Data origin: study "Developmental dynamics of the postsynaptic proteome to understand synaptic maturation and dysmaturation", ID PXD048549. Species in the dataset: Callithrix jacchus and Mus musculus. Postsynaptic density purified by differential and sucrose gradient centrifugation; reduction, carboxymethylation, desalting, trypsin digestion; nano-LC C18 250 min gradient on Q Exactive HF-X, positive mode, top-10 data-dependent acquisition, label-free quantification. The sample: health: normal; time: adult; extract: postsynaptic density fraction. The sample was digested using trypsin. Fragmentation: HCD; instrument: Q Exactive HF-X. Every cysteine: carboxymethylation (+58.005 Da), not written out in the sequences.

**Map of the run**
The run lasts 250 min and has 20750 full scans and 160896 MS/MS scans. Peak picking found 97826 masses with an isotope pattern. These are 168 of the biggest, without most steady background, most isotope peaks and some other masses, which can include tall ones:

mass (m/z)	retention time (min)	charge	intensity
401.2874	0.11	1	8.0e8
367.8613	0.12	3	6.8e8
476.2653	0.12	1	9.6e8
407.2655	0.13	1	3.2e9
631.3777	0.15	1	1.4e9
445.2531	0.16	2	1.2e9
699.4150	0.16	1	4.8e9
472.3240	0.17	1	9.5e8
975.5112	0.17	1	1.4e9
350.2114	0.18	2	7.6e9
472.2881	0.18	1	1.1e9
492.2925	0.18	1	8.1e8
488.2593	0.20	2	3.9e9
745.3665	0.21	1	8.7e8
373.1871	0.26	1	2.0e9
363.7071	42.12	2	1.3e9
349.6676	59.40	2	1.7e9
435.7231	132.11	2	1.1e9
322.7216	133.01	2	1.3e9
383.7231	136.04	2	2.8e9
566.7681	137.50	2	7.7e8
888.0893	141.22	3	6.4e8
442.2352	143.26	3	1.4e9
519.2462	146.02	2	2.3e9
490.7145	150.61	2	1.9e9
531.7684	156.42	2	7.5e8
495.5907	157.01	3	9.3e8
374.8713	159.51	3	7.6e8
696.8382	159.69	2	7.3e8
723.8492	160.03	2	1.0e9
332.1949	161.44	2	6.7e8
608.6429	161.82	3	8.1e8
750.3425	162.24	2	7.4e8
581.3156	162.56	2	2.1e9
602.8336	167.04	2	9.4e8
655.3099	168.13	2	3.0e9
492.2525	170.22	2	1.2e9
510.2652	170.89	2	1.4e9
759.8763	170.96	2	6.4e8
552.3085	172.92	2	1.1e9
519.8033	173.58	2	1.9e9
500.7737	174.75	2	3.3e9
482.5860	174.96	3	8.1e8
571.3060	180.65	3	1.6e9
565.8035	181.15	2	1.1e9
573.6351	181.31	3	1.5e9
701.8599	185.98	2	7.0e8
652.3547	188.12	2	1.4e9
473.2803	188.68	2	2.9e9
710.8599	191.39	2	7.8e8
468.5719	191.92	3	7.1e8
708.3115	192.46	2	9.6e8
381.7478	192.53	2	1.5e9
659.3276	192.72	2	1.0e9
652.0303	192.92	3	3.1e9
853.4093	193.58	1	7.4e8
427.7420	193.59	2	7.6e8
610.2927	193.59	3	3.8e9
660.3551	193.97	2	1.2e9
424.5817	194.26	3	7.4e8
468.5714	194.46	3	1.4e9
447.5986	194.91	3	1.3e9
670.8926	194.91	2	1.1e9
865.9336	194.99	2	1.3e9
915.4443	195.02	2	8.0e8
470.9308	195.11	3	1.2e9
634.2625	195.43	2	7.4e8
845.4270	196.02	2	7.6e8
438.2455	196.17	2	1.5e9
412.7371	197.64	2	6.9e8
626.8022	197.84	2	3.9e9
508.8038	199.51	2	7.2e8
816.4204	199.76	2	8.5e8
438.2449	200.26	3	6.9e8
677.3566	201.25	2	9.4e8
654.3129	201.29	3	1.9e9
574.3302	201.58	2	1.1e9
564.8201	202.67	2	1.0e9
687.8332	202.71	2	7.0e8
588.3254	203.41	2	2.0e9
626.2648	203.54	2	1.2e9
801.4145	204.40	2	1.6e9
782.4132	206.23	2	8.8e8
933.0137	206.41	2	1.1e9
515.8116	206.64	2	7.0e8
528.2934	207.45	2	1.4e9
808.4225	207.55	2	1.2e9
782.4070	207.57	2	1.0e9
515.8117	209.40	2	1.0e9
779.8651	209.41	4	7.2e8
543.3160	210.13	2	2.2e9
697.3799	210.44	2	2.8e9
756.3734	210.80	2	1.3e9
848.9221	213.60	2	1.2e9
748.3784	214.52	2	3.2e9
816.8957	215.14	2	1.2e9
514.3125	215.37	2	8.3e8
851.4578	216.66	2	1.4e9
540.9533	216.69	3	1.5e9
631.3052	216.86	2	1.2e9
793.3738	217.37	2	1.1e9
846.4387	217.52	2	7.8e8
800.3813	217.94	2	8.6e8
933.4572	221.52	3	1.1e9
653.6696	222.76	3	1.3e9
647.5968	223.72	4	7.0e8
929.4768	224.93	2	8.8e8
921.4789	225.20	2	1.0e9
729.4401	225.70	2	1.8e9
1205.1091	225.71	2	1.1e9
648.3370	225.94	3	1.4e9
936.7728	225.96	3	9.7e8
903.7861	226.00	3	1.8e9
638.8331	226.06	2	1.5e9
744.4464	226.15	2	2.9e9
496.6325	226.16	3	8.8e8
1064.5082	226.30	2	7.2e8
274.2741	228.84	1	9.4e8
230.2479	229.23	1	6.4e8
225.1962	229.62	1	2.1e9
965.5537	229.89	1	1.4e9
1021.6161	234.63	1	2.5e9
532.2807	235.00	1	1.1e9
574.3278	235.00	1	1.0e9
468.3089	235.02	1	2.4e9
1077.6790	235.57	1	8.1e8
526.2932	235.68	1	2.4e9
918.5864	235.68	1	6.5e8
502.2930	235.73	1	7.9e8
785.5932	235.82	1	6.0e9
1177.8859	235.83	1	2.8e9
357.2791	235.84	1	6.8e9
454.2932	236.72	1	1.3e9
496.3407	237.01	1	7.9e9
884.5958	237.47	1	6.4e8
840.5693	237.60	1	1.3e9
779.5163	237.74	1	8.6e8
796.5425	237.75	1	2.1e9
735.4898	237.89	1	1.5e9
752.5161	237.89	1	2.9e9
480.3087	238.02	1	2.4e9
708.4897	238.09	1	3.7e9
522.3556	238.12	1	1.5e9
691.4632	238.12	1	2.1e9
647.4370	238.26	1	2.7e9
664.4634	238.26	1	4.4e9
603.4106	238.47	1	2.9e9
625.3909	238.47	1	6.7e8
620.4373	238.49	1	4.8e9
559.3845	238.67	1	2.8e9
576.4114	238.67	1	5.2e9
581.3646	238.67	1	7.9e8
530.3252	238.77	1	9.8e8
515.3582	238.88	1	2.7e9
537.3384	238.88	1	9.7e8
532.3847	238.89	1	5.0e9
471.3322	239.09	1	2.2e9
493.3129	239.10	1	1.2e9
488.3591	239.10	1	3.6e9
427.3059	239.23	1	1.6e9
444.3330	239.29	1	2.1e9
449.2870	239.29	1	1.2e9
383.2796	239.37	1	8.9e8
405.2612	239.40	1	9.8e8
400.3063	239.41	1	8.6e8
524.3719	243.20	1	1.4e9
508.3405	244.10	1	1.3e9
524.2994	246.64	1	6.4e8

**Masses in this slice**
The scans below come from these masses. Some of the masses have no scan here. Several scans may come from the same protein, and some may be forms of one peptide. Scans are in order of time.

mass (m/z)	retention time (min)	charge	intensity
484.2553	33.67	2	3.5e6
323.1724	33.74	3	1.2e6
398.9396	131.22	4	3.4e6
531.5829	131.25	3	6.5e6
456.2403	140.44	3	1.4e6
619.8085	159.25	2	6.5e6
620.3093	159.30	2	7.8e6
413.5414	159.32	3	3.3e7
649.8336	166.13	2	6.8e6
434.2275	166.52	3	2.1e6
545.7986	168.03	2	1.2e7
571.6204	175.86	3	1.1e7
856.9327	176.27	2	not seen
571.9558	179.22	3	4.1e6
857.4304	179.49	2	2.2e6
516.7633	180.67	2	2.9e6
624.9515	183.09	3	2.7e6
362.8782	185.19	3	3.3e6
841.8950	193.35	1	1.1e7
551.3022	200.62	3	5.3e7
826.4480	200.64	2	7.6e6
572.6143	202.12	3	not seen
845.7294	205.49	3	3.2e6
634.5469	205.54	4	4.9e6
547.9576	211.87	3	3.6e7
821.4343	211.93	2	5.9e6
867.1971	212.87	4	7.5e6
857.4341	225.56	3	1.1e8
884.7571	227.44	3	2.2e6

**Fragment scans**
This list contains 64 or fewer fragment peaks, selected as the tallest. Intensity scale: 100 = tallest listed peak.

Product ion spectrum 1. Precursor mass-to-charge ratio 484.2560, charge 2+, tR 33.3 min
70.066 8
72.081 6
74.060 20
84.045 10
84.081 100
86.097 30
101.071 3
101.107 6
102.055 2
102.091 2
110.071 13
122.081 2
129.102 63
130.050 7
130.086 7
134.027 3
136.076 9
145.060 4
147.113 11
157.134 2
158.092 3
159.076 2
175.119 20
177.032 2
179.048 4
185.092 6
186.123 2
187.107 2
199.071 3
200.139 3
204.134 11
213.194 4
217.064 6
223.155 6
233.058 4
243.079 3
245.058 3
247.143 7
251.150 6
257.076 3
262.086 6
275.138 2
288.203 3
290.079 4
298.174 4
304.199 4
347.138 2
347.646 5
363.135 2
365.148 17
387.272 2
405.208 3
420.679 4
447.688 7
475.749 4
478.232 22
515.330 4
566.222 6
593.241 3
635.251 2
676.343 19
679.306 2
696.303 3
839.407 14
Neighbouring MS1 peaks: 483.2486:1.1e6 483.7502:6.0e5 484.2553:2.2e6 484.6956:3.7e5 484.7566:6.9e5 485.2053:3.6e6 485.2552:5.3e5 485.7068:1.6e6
Shortlist:
#1 KYCQVIR	0.99
Protein: Large ribosomal subunit protein uL3 (RPL3, H9KX67)
Annotation: 175.119 = y1, 288.203 = y2, 387.272 = y3, 515.330 = y4, 676.343 = y5, 839.407 = y6, 158.092 = y1-NH3, 275.138 = b2-NH3, 101.107 = a1, 72.081 = V immonium, 84.045 = Q-NH3 immonium, 84.081 = K-NH3 immonium, 86.097 = L/I immonium, 101.071 = Q immonium, 136.076 = Y immonium

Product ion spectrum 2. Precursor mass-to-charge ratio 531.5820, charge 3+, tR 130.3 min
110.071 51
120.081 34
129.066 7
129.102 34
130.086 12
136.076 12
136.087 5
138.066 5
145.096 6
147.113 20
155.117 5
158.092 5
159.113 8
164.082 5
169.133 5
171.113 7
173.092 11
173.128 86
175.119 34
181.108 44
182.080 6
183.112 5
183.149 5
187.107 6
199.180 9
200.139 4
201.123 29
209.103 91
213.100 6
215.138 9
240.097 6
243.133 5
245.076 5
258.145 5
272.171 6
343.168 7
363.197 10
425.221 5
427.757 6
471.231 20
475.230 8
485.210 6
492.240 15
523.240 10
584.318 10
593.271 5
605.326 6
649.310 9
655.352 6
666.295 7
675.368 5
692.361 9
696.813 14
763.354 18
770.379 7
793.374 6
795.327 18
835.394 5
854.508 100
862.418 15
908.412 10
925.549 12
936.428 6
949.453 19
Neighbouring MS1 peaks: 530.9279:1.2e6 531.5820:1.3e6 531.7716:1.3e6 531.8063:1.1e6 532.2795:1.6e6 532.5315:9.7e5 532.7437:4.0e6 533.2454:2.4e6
Shortlist:
#1 TVFAEHISDECKR	0.99
Protein: Large ribosomal subunit protein uL3 (RPL3, H9KX67)
Annotation: 175.119 = y1, 593.271 = y4, 795.327 = y6, 908.412 = y7, 523.240 = y8++, 696.813 = y11++, 201.123 = b2, 343.168 = b6++, 158.092 = y1-NH3, 183.112 = b2-H2O, 173.128 = a2, 485.210 = internal FAEH, 110.071 = H immonium, 120.081 = F immonium

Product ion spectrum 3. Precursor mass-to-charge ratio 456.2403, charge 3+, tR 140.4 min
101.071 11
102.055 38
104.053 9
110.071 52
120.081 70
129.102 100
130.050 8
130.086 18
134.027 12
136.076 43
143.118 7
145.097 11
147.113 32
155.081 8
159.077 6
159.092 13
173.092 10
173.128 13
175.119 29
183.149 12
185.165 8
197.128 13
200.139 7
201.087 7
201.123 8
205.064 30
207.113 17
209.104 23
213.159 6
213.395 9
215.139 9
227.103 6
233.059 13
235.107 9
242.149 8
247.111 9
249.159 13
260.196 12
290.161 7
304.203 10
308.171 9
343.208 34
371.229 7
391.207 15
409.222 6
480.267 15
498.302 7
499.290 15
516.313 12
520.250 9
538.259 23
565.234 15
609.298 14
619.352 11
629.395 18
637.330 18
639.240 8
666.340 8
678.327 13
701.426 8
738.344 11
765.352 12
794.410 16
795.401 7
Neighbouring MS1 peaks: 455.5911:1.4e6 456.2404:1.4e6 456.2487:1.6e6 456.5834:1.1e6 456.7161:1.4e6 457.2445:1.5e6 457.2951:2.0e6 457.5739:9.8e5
Shortlist:
#1 KVACIGAWHPAR	0.90
Protein: Large ribosomal subunit protein uL3 (RPL3, H9KX67) (or a close relative)
Annotation: 175.119 = y1, 343.208 = y3, 480.267 = y4, 666.340 = y5, 794.410 = y7, 110.071 = H immonium, 159.092 = W immonium

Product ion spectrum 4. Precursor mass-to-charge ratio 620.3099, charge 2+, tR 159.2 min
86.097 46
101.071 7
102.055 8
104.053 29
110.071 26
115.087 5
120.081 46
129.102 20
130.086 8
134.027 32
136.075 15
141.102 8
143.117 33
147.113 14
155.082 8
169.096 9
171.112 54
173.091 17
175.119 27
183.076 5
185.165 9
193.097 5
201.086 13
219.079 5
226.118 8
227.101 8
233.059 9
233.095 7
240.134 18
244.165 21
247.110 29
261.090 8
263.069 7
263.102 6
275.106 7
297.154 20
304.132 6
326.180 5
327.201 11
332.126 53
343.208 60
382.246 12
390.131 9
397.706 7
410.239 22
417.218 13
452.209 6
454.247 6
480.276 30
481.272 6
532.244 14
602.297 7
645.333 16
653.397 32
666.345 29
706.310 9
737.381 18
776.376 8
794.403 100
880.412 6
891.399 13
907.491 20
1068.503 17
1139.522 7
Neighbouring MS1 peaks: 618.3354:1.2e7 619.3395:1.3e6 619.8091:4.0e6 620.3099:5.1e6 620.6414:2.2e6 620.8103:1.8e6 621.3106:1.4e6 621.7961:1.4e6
Shortlist:
#1 VACIGAWHPAR as its M+1 isotope	0.99
Protein: Large ribosomal subunit protein uL3 (RPL3, H9KX67) (or a close relative)
Annotation: 175.119 = y1, 343.208 = y3, 666.345 = y5, 737.381 = y6, 794.403 = y7, 397.706 = y7++, 907.491 = y8, 454.247 = y8++, 1068.503 = y9, 171.112 = b2, 332.126 = b3, 326.180 = y3-NH3, 143.117 = a2, 304.132 = a3, 141.102 = internal PA-CO, 169.096 = internal PA, 233.059 = internal AC, 247.110 = internal CI-CO, 275.106 = internal CI, 86.097 = L/I immonium, 110.071 = H immonium

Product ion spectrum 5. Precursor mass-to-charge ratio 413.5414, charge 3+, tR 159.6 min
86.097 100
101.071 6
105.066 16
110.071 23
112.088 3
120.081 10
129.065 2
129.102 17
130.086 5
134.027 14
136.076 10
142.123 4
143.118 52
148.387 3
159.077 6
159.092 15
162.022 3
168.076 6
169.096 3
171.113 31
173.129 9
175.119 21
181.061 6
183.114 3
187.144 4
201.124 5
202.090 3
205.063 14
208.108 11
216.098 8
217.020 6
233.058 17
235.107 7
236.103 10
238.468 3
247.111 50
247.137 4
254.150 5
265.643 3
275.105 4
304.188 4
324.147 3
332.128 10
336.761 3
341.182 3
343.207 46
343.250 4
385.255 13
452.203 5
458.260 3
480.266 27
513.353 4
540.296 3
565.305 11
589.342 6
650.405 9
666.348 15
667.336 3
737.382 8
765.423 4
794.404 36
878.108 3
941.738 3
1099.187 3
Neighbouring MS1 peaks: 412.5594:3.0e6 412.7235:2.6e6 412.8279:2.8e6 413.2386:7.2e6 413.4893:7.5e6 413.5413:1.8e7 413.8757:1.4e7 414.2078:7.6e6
Compared with scan 3, the neutral mass is about 128.10 Da lighter. Recurring here: that scan's y1, y3, y4, y5 and y7.
Shortlist:
#1 VACIGAWHPAR	0.99
Protein: Large ribosomal subunit protein uL3 (RPL3, H9KX67) (or a close relative)
Annotation: 175.119 = y1, 343.207 = y3, 480.266 = y4, 666.348 = y5, 737.382 = y6, 794.404 = y7, 171.113 = b2, 332.128 = b3, 143.118 = a2, 101.071 = internal GA-CO, 129.065 = internal GA, 169.096 = internal PA, 205.063 = internal AC-CO, 233.058 = internal AC, 247.111 = internal CI-CO, 275.105 = internal CI, 324.147 = internal WH, 452.203 = internal GAWH, 86.097 = L/I immonium, 110.071 = H immonium, 159.092 = W immonium

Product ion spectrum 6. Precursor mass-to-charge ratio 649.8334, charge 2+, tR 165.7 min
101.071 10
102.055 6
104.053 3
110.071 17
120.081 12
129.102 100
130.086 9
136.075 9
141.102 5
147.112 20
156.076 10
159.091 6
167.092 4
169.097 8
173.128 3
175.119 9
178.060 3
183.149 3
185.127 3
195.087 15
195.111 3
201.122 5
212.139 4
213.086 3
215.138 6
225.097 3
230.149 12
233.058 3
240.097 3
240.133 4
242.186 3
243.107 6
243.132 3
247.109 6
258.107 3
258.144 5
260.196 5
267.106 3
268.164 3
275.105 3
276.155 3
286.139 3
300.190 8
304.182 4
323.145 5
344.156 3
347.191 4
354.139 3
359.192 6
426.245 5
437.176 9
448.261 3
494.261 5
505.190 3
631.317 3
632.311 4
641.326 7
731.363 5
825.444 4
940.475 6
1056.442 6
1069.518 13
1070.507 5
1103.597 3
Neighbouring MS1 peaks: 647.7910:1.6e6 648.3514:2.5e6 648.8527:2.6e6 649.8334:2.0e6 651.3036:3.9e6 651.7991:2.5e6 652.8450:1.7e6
Shortlist:
#1 TKEDAIFFAEK	0.99
Protein: NADH dehydrogenase [ubiquinone] iron-sulfur protein 4, mitochondrial (NDUFS4, U3CCC1)
Annotation: 147.112 = y1, 276.155 = y2, 347.191 = y3, 494.261 = y4, 641.326 = y5, 825.444 = y7, 940.475 = y8, 1069.518 = y9, 230.149 = b2, 359.192 = b3, 129.102 = y1-H2O, 130.086 = y1-NH3, 258.144 = y2-H2O, 212.139 = b2-H2O, 102.055 = E immonium, 120.081 = F immonium

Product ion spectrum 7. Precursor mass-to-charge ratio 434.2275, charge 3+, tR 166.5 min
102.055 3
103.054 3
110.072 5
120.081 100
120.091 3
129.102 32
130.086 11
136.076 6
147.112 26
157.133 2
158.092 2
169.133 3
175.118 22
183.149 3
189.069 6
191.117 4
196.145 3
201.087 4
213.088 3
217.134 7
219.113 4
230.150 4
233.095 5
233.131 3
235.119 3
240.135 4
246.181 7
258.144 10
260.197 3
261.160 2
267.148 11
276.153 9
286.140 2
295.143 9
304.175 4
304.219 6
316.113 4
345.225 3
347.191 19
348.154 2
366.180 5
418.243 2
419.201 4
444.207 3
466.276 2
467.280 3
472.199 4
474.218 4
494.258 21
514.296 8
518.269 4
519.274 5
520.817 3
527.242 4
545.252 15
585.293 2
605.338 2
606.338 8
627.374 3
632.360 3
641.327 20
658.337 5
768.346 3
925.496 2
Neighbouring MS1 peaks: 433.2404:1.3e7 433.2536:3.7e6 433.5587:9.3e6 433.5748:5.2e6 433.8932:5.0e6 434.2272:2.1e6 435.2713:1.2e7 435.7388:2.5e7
Shortlist:
#1 TKEDAIFFAEK as its M+2 isotope	0.99
Protein: NADH dehydrogenase [ubiquinone] iron-sulfur protein 4, mitochondrial (NDUFS4, U3CCC1)
Annotation: 147.112 = y1, 276.153 = y2, 347.191 = y3, 494.258 = y4, 641.327 = y5, 230.150 = b2, 474.218 = b4, 545.252 = b5, 658.337 = b6, 129.102 = y1-H2O, 130.086 = y1-NH3, 258.144 = y2-H2O, 527.242 = b5-H2O, 191.117 = internal FA-CO, 201.087 = internal AE, 219.113 = internal FA, 261.160 = internal IF, 267.148 = internal FF-CO, 295.143 = internal FF, 316.113 = internal EDA, 348.154 = internal FAE, 366.180 = internal FFA, 444.207 = internal KEDA, 102.055 = E immonium, 120.081 = F immonium

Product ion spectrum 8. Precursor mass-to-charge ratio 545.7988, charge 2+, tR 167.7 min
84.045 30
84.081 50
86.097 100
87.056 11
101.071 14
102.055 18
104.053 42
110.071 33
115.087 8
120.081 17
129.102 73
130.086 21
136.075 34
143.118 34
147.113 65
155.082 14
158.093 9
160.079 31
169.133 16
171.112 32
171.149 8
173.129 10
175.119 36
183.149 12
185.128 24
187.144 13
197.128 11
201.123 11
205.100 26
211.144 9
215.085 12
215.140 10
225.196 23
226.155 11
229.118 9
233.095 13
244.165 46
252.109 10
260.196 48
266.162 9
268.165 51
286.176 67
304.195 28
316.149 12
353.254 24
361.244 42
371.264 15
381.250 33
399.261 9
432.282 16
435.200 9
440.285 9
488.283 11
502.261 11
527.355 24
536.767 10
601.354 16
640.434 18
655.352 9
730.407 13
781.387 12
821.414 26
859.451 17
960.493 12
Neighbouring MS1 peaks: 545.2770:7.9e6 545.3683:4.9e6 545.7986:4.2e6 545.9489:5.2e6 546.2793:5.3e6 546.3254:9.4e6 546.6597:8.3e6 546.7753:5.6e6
Shortlist:
#1 GIVGYVETPR	0.45
#2 none of these	0.55
Protein: Large ribosomal subunit protein uL3 (RPL3, H9KX67), if the peptide is right
Annotation: 175.119 = y1, 502.261 = y4, 821.414 = y7, 171.112 = b2, 158.093 = y1-NH3, 143.118 = a2, 84.045 = E-H2O immonium, 86.097 = L/I immonium, 102.055 = E immonium, 136.075 = Y immonium

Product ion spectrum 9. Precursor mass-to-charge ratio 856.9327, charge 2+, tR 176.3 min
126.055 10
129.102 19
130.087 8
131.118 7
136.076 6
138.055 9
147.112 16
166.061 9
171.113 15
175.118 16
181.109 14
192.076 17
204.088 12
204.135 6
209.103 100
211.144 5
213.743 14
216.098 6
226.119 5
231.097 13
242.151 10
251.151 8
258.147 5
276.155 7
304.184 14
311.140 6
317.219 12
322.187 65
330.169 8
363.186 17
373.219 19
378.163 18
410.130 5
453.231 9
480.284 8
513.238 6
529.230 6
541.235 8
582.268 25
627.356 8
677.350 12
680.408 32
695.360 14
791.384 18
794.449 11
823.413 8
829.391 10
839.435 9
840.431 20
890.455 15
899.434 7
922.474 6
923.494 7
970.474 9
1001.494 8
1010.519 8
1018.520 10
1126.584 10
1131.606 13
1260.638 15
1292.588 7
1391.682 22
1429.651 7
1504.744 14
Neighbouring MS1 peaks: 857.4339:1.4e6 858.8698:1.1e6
Shortlist:
#1 AHLMEIQVNGGTVSEK	0.99
Protein: Large ribosomal subunit protein uL3 (RPL3, H9KX67)
Annotation: 147.112 = y1, 276.155 = y2, 363.186 = y3, 677.350 = y7, 791.384 = y8, 890.455 = y9, 1018.520 = y10, 1131.606 = y11, 1260.638 = y12, 1391.682 = y13, 209.103 = b2, 322.187 = b3, 453.231 = b4, 582.268 = b5, 695.360 = b6, 823.413 = b7, 922.474 = b8, 129.102 = y1-H2O, 130.087 = y1-NH3, 258.147 = y2-H2O, 1001.494 = y10-NH3, 181.109 = a2, 216.098 = internal GGT, 242.151 = internal IQ, 251.151 = internal HL

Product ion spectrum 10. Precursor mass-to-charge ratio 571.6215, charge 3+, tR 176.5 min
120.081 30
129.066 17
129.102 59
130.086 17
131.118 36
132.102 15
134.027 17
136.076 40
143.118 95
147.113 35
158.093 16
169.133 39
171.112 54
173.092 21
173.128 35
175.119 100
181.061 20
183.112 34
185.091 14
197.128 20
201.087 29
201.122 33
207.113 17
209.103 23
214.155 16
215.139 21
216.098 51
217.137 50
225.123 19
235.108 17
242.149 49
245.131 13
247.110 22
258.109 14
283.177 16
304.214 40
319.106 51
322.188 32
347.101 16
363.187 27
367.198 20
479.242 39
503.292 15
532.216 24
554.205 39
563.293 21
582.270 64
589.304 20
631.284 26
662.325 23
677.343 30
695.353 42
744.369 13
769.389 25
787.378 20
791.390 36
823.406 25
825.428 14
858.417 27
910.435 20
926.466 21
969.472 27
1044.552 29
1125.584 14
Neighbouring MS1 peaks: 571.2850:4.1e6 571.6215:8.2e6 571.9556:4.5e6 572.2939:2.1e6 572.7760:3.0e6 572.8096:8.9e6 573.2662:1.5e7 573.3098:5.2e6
Same neutral mass as scan 9, at another charge and at about the same time. Shared peaks include scan 9's b3, b5, b6, b7, y1, y3, y7 and y8.
Shortlist:
#1 AHLMEIQVNGGTVSEK	0.90
Protein: Large ribosomal subunit protein uL3 (RPL3, H9KX67)
Annotation: 147.113 = y1, 363.187 = y3, 677.343 = y7, 791.390 = y8, 209.103 = b2, 322.188 = b3, 582.270 = b5, 695.353 = b6, 823.406 = b7, 129.102 = y1-H2O, 130.086 = y1-NH3, 173.092 = y3-H2O++, 744.369 = y14-NH3++, 216.098 = internal GGT

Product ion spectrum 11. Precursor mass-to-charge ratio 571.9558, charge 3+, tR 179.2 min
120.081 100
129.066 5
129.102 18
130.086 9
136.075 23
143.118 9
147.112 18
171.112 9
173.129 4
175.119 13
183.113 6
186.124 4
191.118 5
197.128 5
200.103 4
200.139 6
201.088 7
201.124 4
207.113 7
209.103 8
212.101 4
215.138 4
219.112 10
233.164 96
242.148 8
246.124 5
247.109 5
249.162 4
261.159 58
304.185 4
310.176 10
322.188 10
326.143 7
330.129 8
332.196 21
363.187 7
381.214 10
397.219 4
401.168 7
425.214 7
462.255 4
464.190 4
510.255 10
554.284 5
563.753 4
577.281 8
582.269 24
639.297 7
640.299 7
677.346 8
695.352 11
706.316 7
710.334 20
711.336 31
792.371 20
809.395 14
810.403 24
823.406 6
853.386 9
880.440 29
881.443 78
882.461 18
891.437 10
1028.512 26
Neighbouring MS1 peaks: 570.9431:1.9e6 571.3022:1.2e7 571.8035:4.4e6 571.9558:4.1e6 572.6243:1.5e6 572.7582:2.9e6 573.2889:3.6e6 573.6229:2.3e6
Relative to scan 9, the neutral mass is about 0.99 Da heavier. The peaks in common include scan 9's b2, b3, b5, b6, b7, y1, y3 and y7. Shifted by that mass: scan 9's y8 to 792.371, y9 to 891.437.
Shortlist:
#1 AHLMEIQVN(+0.98)GGTVSEK	0.99
Protein: Large ribosomal subunit protein uL3 (RPL3, H9KX67)
Annotation: 147.112 = y1, 363.187 = y3, 462.255 = y4, 677.346 = y7, 792.371 = y8, 891.437 = y9, 510.255 = y10++, 209.103 = b2, 322.188 = b3, 582.269 = b5, 695.352 = b6, 823.406 = b7, 129.102 = y1-H2O, 130.086 = y1-NH3, 711.336 = b14-NH3++

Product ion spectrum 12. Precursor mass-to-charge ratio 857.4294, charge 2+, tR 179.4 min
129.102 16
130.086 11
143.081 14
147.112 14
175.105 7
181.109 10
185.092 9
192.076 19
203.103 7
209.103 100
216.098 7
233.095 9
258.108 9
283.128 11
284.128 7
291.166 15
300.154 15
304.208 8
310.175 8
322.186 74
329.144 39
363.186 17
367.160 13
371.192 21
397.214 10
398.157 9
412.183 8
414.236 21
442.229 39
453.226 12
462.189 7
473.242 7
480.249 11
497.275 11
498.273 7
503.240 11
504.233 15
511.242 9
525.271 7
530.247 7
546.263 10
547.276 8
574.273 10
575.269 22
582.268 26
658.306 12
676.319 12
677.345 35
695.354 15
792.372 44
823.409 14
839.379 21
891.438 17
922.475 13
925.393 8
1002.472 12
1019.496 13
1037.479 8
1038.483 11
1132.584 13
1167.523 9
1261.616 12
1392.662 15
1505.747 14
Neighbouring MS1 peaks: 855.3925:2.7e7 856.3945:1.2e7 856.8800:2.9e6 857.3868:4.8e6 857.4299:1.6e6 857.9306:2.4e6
The same neutral mass as scan 11, at another charge and at about the same time. Recurring here: scan 11's b5, b6, b7, y1, y3, y7, y8 and y9.
Shortlist:
#1 AHLMEIQVN(+0.98)GGTVSEK	0.95
Protein: Large ribosomal subunit protein uL3 (RPL3, H9KX67)
Annotation: 147.112 = y1, 363.186 = y3, 677.345 = y7, 792.372 = y8, 891.438 = y9, 1019.496 = y10, 1132.584 = y11, 1261.616 = y12, 1392.662 = y13, 1505.747 = y14, 209.103 = b2, 322.186 = b3, 453.226 = b4, 582.268 = b5, 695.354 = b6, 823.409 = b7, 922.475 = b8, 129.102 = y1-H2O, 130.086 = y1-NH3, 1002.472 = y10-NH3, 181.109 = a2, 216.098 = internal GGT, 329.144 = internal VN(+0.98)GG, 371.192 = internal EIQ

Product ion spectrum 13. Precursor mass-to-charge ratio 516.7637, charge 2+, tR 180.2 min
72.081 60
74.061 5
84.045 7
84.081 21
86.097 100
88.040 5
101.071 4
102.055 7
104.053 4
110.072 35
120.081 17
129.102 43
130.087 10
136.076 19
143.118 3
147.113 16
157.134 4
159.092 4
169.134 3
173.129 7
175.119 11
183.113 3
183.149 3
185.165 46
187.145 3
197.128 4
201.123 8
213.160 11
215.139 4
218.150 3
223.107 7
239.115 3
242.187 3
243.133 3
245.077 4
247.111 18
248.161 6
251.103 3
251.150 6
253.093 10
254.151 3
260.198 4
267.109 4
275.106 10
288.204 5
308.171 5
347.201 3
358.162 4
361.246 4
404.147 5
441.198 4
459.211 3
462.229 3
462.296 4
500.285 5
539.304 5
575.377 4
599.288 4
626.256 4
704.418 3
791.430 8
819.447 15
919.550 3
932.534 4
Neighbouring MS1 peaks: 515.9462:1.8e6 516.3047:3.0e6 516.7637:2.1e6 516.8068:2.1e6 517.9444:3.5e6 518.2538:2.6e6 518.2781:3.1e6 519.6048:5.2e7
Shortlist:
#1 DHCVLFLK	0.95
Protein: Prolyl endopeptidase (PREPL, A0A8I3WFZ4)
Annotation: 147.113 = y1, 260.198 = y2, 253.093 = b2, 626.256 = b5, 129.102 = y1-H2O, 130.087 = y1-NH3, 242.187 = y2-H2O, 88.040 = a1, 72.081 = V immonium, 84.081 = K-NH3 immonium, 86.097 = L/I immonium, 110.072 = H immonium, 120.081 = F immonium
Another precursor seems to contribute: VLDELTLTK, 2+, precursor 516.30. Ions: 213.160 = b2, 248.161 = y2, 361.246 = y3, 575.377 = y5, 704.418 = y6, 819.447 = y7, 932.534 = y8

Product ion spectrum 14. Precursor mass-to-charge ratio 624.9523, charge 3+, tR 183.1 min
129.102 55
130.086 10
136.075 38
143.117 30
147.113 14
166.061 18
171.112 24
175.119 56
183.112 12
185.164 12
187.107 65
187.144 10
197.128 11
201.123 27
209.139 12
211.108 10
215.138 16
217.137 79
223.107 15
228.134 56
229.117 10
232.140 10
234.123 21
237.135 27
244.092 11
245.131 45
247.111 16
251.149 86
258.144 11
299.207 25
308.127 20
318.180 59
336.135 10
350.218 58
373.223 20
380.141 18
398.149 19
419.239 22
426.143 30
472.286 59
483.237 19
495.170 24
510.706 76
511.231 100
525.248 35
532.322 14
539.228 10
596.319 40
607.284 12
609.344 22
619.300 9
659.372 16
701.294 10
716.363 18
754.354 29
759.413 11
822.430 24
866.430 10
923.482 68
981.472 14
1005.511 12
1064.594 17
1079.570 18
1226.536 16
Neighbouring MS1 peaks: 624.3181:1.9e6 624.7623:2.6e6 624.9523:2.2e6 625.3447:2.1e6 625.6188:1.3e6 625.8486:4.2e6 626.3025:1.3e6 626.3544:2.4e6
Shortlist:
#1 MLVQCMQDQEHPSIR	0.90
Protein: Importin-5 (Ipo5, Q8BKC5, Mus musculus)
Annotation: 175.119 = y1, 472.286 = y4, 609.344 = y5, 981.472 = y8, 245.131 = b2, 228.134 = y4-NH3++, 217.137 = a2

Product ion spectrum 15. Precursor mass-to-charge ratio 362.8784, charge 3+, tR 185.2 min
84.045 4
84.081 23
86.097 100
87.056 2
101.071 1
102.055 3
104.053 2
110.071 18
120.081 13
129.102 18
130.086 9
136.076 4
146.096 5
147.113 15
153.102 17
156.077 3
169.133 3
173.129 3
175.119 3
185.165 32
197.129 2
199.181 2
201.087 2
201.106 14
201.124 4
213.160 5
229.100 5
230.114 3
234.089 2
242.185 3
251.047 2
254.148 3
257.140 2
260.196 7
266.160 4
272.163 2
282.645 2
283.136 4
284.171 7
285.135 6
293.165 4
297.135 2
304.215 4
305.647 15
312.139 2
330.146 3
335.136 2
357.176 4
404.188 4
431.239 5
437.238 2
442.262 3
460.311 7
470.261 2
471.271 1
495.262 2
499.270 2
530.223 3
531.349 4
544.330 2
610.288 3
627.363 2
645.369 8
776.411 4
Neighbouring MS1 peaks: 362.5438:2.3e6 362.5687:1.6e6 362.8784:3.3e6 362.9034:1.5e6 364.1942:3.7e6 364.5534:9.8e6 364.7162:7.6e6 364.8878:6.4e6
Shortlist:
#1 LVPMTIFHK as its M+1 isotope	0.99
Protein: Prolyl endopeptidase (PREPL, A0A8I3WFZ4)
Annotation: 147.113 = y1, 284.171 = y2, 431.239 = y3, 544.330 = y4, 645.369 = y5, 776.411 = y6, 437.238 = y7++, 213.160 = b2, 470.261 = b8++, 129.102 = y1-H2O, 130.086 = y1-NH3, 266.160 = y2-H2O, 627.363 = y5-H2O, 185.165 = a2, 169.133 = internal VP-CO, 197.129 = internal VP, 201.106 = internal PM-CO, 229.100 = internal PM, 257.140 = internal FH-CO, 285.135 = internal FH, 312.139 = internal PMT-H2O, 330.146 = internal PMT, 499.270 = internal TIFH, 84.081 = K-NH3 immonium, 86.097 = L/I immonium, 104.053 = M immonium, 110.071 = H immonium, 120.081 = F immonium

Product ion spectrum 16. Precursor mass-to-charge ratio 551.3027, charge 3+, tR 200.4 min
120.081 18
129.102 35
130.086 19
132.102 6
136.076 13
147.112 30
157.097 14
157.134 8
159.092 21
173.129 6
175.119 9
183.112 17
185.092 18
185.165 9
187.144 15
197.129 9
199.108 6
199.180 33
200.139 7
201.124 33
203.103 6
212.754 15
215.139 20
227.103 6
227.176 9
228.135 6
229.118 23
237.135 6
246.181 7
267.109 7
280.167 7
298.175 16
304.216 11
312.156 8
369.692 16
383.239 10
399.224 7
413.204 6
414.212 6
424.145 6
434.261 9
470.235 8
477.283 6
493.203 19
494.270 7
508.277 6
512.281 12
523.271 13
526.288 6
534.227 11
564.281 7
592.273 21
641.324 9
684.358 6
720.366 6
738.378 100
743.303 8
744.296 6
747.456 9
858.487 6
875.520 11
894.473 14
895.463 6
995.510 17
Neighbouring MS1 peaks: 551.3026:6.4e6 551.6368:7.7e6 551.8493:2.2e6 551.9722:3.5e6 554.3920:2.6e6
Shortlist:
#1 LDITTLTGVPEEHVK	0.99
Protein: NADH dehydrogenase [ubiquinone] iron-sulfur protein 4, mitochondrial (NDUFS4, U3CCC1)
Annotation: 147.112 = y1, 246.181 = y2, 383.239 = y3, 512.281 = y4, 641.324 = y5, 738.378 = y6, 369.692 = y6++, 894.473 = y8, 995.510 = y9, 229.118 = b2, 129.102 = y1-H2O, 130.086 = y1-NH3, 494.270 = y4-H2O, 720.366 = y6-H2O, 526.288 = b5-H2O, 201.124 = a2, 493.203 = internal PEEH, 592.273 = internal PEEHV

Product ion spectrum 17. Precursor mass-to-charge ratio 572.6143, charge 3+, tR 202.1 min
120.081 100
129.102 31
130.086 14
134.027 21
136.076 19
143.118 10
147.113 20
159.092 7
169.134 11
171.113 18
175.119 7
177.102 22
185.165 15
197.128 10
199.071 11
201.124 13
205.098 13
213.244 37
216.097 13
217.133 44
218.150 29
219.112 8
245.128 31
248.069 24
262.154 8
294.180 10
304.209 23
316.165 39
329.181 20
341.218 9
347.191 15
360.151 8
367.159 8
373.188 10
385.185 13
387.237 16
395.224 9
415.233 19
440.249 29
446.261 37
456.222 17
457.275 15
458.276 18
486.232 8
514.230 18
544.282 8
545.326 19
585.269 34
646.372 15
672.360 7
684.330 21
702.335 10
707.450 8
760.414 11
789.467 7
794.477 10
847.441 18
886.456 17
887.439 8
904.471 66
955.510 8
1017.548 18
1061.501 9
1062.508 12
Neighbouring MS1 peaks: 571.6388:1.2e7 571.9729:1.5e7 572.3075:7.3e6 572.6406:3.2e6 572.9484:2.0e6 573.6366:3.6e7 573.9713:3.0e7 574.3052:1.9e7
Shortlist:
#1 NCPFQLCSPIRPPK	0.90
Protein: Prolyl endopeptidase (PREPL, A0A8I3WFZ4)
Annotation: 147.113 = y1, 341.218 = y3, 171.113 = y3++, 707.450 = y6, 794.477 = y7, 955.510 = y8, 672.360 = y11++, 129.102 = y1-H2O, 130.086 = y1-NH3, 248.069 = a2, 120.081 = F immonium

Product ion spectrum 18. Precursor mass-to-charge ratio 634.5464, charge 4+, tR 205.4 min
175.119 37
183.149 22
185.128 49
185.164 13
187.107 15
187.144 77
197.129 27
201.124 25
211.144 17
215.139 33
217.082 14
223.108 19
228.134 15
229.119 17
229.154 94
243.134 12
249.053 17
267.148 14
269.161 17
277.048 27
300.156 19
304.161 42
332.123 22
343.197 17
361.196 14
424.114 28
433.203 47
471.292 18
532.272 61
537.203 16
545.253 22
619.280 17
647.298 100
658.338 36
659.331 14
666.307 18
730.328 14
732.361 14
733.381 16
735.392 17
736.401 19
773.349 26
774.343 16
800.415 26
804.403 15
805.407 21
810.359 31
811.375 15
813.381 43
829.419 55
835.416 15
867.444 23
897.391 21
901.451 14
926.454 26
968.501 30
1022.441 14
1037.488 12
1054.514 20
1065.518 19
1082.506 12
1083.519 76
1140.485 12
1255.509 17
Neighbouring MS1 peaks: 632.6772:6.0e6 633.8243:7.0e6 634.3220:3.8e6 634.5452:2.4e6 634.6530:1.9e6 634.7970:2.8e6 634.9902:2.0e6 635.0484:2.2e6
Shortlist:
#1 TKEDAIFFAEKN(+0.98)GWSYDVEER	0.90
Protein: NADH dehydrogenase [ubiquinone] iron-sulfur protein 4, mitochondrial (NDUFS4, U3CCC1)
Annotation: 175.119 = y1, 304.161 = y2, 433.203 = y3, 532.272 = y4, 647.298 = y5, 810.359 = y6, 897.391 = y7, 1140.485 = y9, 1255.509 = y10, 545.253 = b5, 658.338 = b6, 805.407 = b7, 811.375 = b14-NH3++, 300.156 = internal DAI

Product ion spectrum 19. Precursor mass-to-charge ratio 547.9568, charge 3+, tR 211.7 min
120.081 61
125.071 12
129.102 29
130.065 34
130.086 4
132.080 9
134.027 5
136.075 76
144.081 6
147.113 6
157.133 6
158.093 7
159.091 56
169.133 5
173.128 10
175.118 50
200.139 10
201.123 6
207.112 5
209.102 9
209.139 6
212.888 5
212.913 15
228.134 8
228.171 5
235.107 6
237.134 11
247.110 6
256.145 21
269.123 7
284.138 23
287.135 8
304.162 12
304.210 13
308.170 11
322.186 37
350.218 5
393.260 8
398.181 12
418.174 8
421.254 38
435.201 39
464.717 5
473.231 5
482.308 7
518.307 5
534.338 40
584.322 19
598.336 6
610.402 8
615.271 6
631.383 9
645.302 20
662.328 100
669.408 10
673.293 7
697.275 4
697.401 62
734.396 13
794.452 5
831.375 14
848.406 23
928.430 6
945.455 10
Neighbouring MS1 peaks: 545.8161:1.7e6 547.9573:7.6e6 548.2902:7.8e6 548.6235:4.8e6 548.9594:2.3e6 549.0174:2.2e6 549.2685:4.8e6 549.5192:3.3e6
Shortlist:
#1 IAHVLYPWNLMER	0.99
Protein: NADH dehydrogenase [ubiquinone] 1 alpha subcomplex subunit 1 (NDUFA1, F7HZE3)
Annotation: 175.118 = y1, 304.162 = y2, 435.201 = y3, 662.328 = y5, 848.406 = y6, 945.455 = y7, 473.231 = y7++, 322.186 = b3, 421.254 = b4, 534.338 = b5, 697.401 = b6, 794.452 = b7, 158.093 = y1-NH3, 287.135 = y2-NH3, 418.174 = y3-NH3, 645.302 = y5-NH3, 831.375 = y6-NH3, 928.430 = y7-NH3, 464.717 = y7-NH3++, 157.133 = a2, 393.260 = a4, 669.408 = a6, 200.139 = internal NL-CO, 209.102 = internal AH, 209.139 = internal HV-CO, 228.134 = internal NL, 237.134 = internal HV, 256.145 = internal PW-CO, 284.138 = internal PW, 308.170 = internal AHV, 350.218 = internal HVL, 398.181 = internal PWN, 136.075 = Y immonium, 159.091 = W immonium

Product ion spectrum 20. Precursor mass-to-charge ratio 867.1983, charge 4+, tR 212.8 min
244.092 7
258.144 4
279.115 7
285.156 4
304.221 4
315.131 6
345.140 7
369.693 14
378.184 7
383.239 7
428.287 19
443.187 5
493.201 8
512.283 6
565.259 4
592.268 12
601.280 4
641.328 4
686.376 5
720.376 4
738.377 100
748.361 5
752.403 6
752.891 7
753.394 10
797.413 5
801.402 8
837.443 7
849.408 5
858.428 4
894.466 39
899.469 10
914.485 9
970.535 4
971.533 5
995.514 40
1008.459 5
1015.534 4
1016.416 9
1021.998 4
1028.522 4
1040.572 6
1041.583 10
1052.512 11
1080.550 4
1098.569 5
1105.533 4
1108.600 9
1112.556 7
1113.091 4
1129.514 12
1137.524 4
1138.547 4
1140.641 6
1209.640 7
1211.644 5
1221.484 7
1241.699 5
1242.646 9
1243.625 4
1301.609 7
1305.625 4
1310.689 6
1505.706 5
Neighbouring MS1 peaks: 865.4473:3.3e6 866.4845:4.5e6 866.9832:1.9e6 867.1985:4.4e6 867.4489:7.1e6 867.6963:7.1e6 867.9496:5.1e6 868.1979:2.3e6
Compared with scan 16, this peptide measures about 1813.88 Da heavier. Shared peaks include that scan's y3, y4, y5, y6, y6++, y8 and y9.
Shortlist:
#1 AQDQTQDTQLITVDEKLDITTLTGVPEEHVK	0.99
Protein: NADH dehydrogenase [ubiquinone] iron-sulfur protein 4, mitochondrial (NDUFS4, U3CCC1)
Annotation: 383.239 = y3, 512.283 = y4, 641.328 = y5, 738.377 = y6, 369.693 = y6++, 837.443 = y7, 894.466 = y8, 995.514 = y9, 1108.600 = y10, 1209.640 = y11, 1310.689 = y12, 315.131 = b3, 443.187 = b4, 1016.416 = b9, 1129.514 = b10, 1021.998 = b18++, 720.376 = y6-H2O, 244.092 = internal QD, 258.144 = internal EK, 345.140 = internal DQT, 493.201 = internal PEEH, 592.268 = internal PEEHV

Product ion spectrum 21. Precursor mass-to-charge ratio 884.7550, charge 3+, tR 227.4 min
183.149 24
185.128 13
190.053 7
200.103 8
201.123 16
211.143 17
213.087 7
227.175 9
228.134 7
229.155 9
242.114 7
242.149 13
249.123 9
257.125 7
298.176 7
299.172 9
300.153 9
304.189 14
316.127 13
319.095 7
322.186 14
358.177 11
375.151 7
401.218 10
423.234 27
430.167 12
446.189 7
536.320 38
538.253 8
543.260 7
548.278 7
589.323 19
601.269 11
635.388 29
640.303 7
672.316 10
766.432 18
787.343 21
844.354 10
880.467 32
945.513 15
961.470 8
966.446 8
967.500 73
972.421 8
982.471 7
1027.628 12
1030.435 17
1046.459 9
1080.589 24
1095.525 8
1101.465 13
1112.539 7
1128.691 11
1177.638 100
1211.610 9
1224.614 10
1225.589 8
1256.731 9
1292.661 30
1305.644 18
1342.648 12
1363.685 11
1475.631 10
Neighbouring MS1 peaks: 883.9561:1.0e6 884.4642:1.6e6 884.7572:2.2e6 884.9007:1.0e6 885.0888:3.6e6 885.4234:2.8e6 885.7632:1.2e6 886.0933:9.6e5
Shortlist:
#1 WENPLM(+15.99)GWASTADPLSNMVLTFR	0.99
Protein: NADH dehydrogenase [ubiquinone] iron-sulfur protein 4, mitochondrial (NDUFS4, U3CCC1)
Annotation: 322.186 = y2, 423.234 = y3, 536.320 = y4, 635.388 = y5, 766.432 = y6, 880.467 = y7, 967.500 = y8, 1080.589 = y9, 1177.638 = y10, 589.323 = y10++, 1292.661 = y11, 1363.685 = y12, 316.127 = b2, 430.167 = b3, 640.303 = b5, 787.343 = b6, 844.354 = b7, 1030.435 = b8, 1101.465 = b9, 1475.631 = b13, 966.446 = b8-CH4SO, 183.149 = internal PL-CO, 201.123 = internal LS, 211.143 = internal PL, 213.087 = internal DP, 249.123 = internal TF, 298.176 = internal PLS, 358.177 = internal PLM(+15.99), 375.151 = internal STAD, 543.260 = internal PLSNM, 672.316 = internal PLM(+15.99)GWA

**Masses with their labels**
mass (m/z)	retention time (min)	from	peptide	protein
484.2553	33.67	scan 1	KYCQVIR	RPL3
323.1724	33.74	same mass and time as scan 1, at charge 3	KYCQVIR	RPL3
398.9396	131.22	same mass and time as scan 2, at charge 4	TVFAEHISDECKR	RPL3
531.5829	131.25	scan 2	TVFAEHISDECKR	RPL3
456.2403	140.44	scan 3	KVACIGAWHPAR	RPL3 (or a close relative)
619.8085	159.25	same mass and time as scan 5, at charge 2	VACIGAWHPAR	RPL3 (or a close relative)
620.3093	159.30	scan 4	VACIGAWHPAR as its M+1 isotope	RPL3 (or a close relative)
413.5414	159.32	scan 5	VACIGAWHPAR	RPL3 (or a close relative)
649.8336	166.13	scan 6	TKEDAIFFAEK	NDUFS4
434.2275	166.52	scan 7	TKEDAIFFAEK as its M+2 isotope	NDUFS4
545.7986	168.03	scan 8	GIVGYVETPR (only a guess)	RPL3, if the peptide is right
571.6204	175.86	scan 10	AHLMEIQVNGGTVSEK	RPL3
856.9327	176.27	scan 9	AHLMEIQVNGGTVSEK	RPL3
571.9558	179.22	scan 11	AHLMEIQVN(+0.98)GGTVSEK	RPL3
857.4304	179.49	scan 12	AHLMEIQVN(+0.98)GGTVSEK	RPL3
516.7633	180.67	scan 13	DHCVLFLK	PREPL
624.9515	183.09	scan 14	MLVQCMQDQEHPSIR	Ipo5
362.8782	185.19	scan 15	LVPMTIFHK as its M+1 isotope	PREPL
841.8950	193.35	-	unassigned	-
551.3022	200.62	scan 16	LDITTLTGVPEEHVK	NDUFS4
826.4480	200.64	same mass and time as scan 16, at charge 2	LDITTLTGVPEEHVK	NDUFS4
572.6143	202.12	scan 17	NCPFQLCSPIRPPK	PREPL
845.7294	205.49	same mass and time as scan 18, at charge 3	TKEDAIFFAEKN(+0.98)GWSYDVEER	NDUFS4
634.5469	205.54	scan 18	TKEDAIFFAEKN(+0.98)GWSYDVEER	NDUFS4
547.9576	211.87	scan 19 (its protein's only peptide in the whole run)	IAHVLYPWNLMER	NDUFA1 (rests on one peptide)
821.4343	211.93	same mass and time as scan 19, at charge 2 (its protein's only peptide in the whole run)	IAHVLYPWNLMER	NDUFA1 (rests on one peptide)
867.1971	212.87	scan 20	AQDQTQDTQLITVDEKLDITTLTGVPEEHVK	NDUFS4
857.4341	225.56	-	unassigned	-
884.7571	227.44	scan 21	WENPLM(+15.99)GWASTADPLSNMVLTFR	NDUFS4

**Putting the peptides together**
- Scans 1, 2, 3, 4, 5, 9, 10, 11 and 12: 5 peptides of Large ribosomal subunit protein uL3 (RPL3, H9KX67). These scans cover residues 104-116, 155-161, 178-193 and 250-261 of its 403 residues. 2 of the peptides could also come from a close relative. Scan 8 may belong here too.
- Scans 6, 7, 16, 18, 20 and 21: 5 peptides of NADH dehydrogenase [ubiquinone] iron-sulfur protein 4, mitochondrial (NDUFS4, U3CCC1). These scans cover residues 43-73 and 107-150 of its 175 residues.
- Scans 13, 15 and 17: 3 peptides of Prolyl endopeptidase (PREPL, A0A8I3WFZ4). These scans cover residues 372-379, 418-431 and 470-478 of its 742 residues.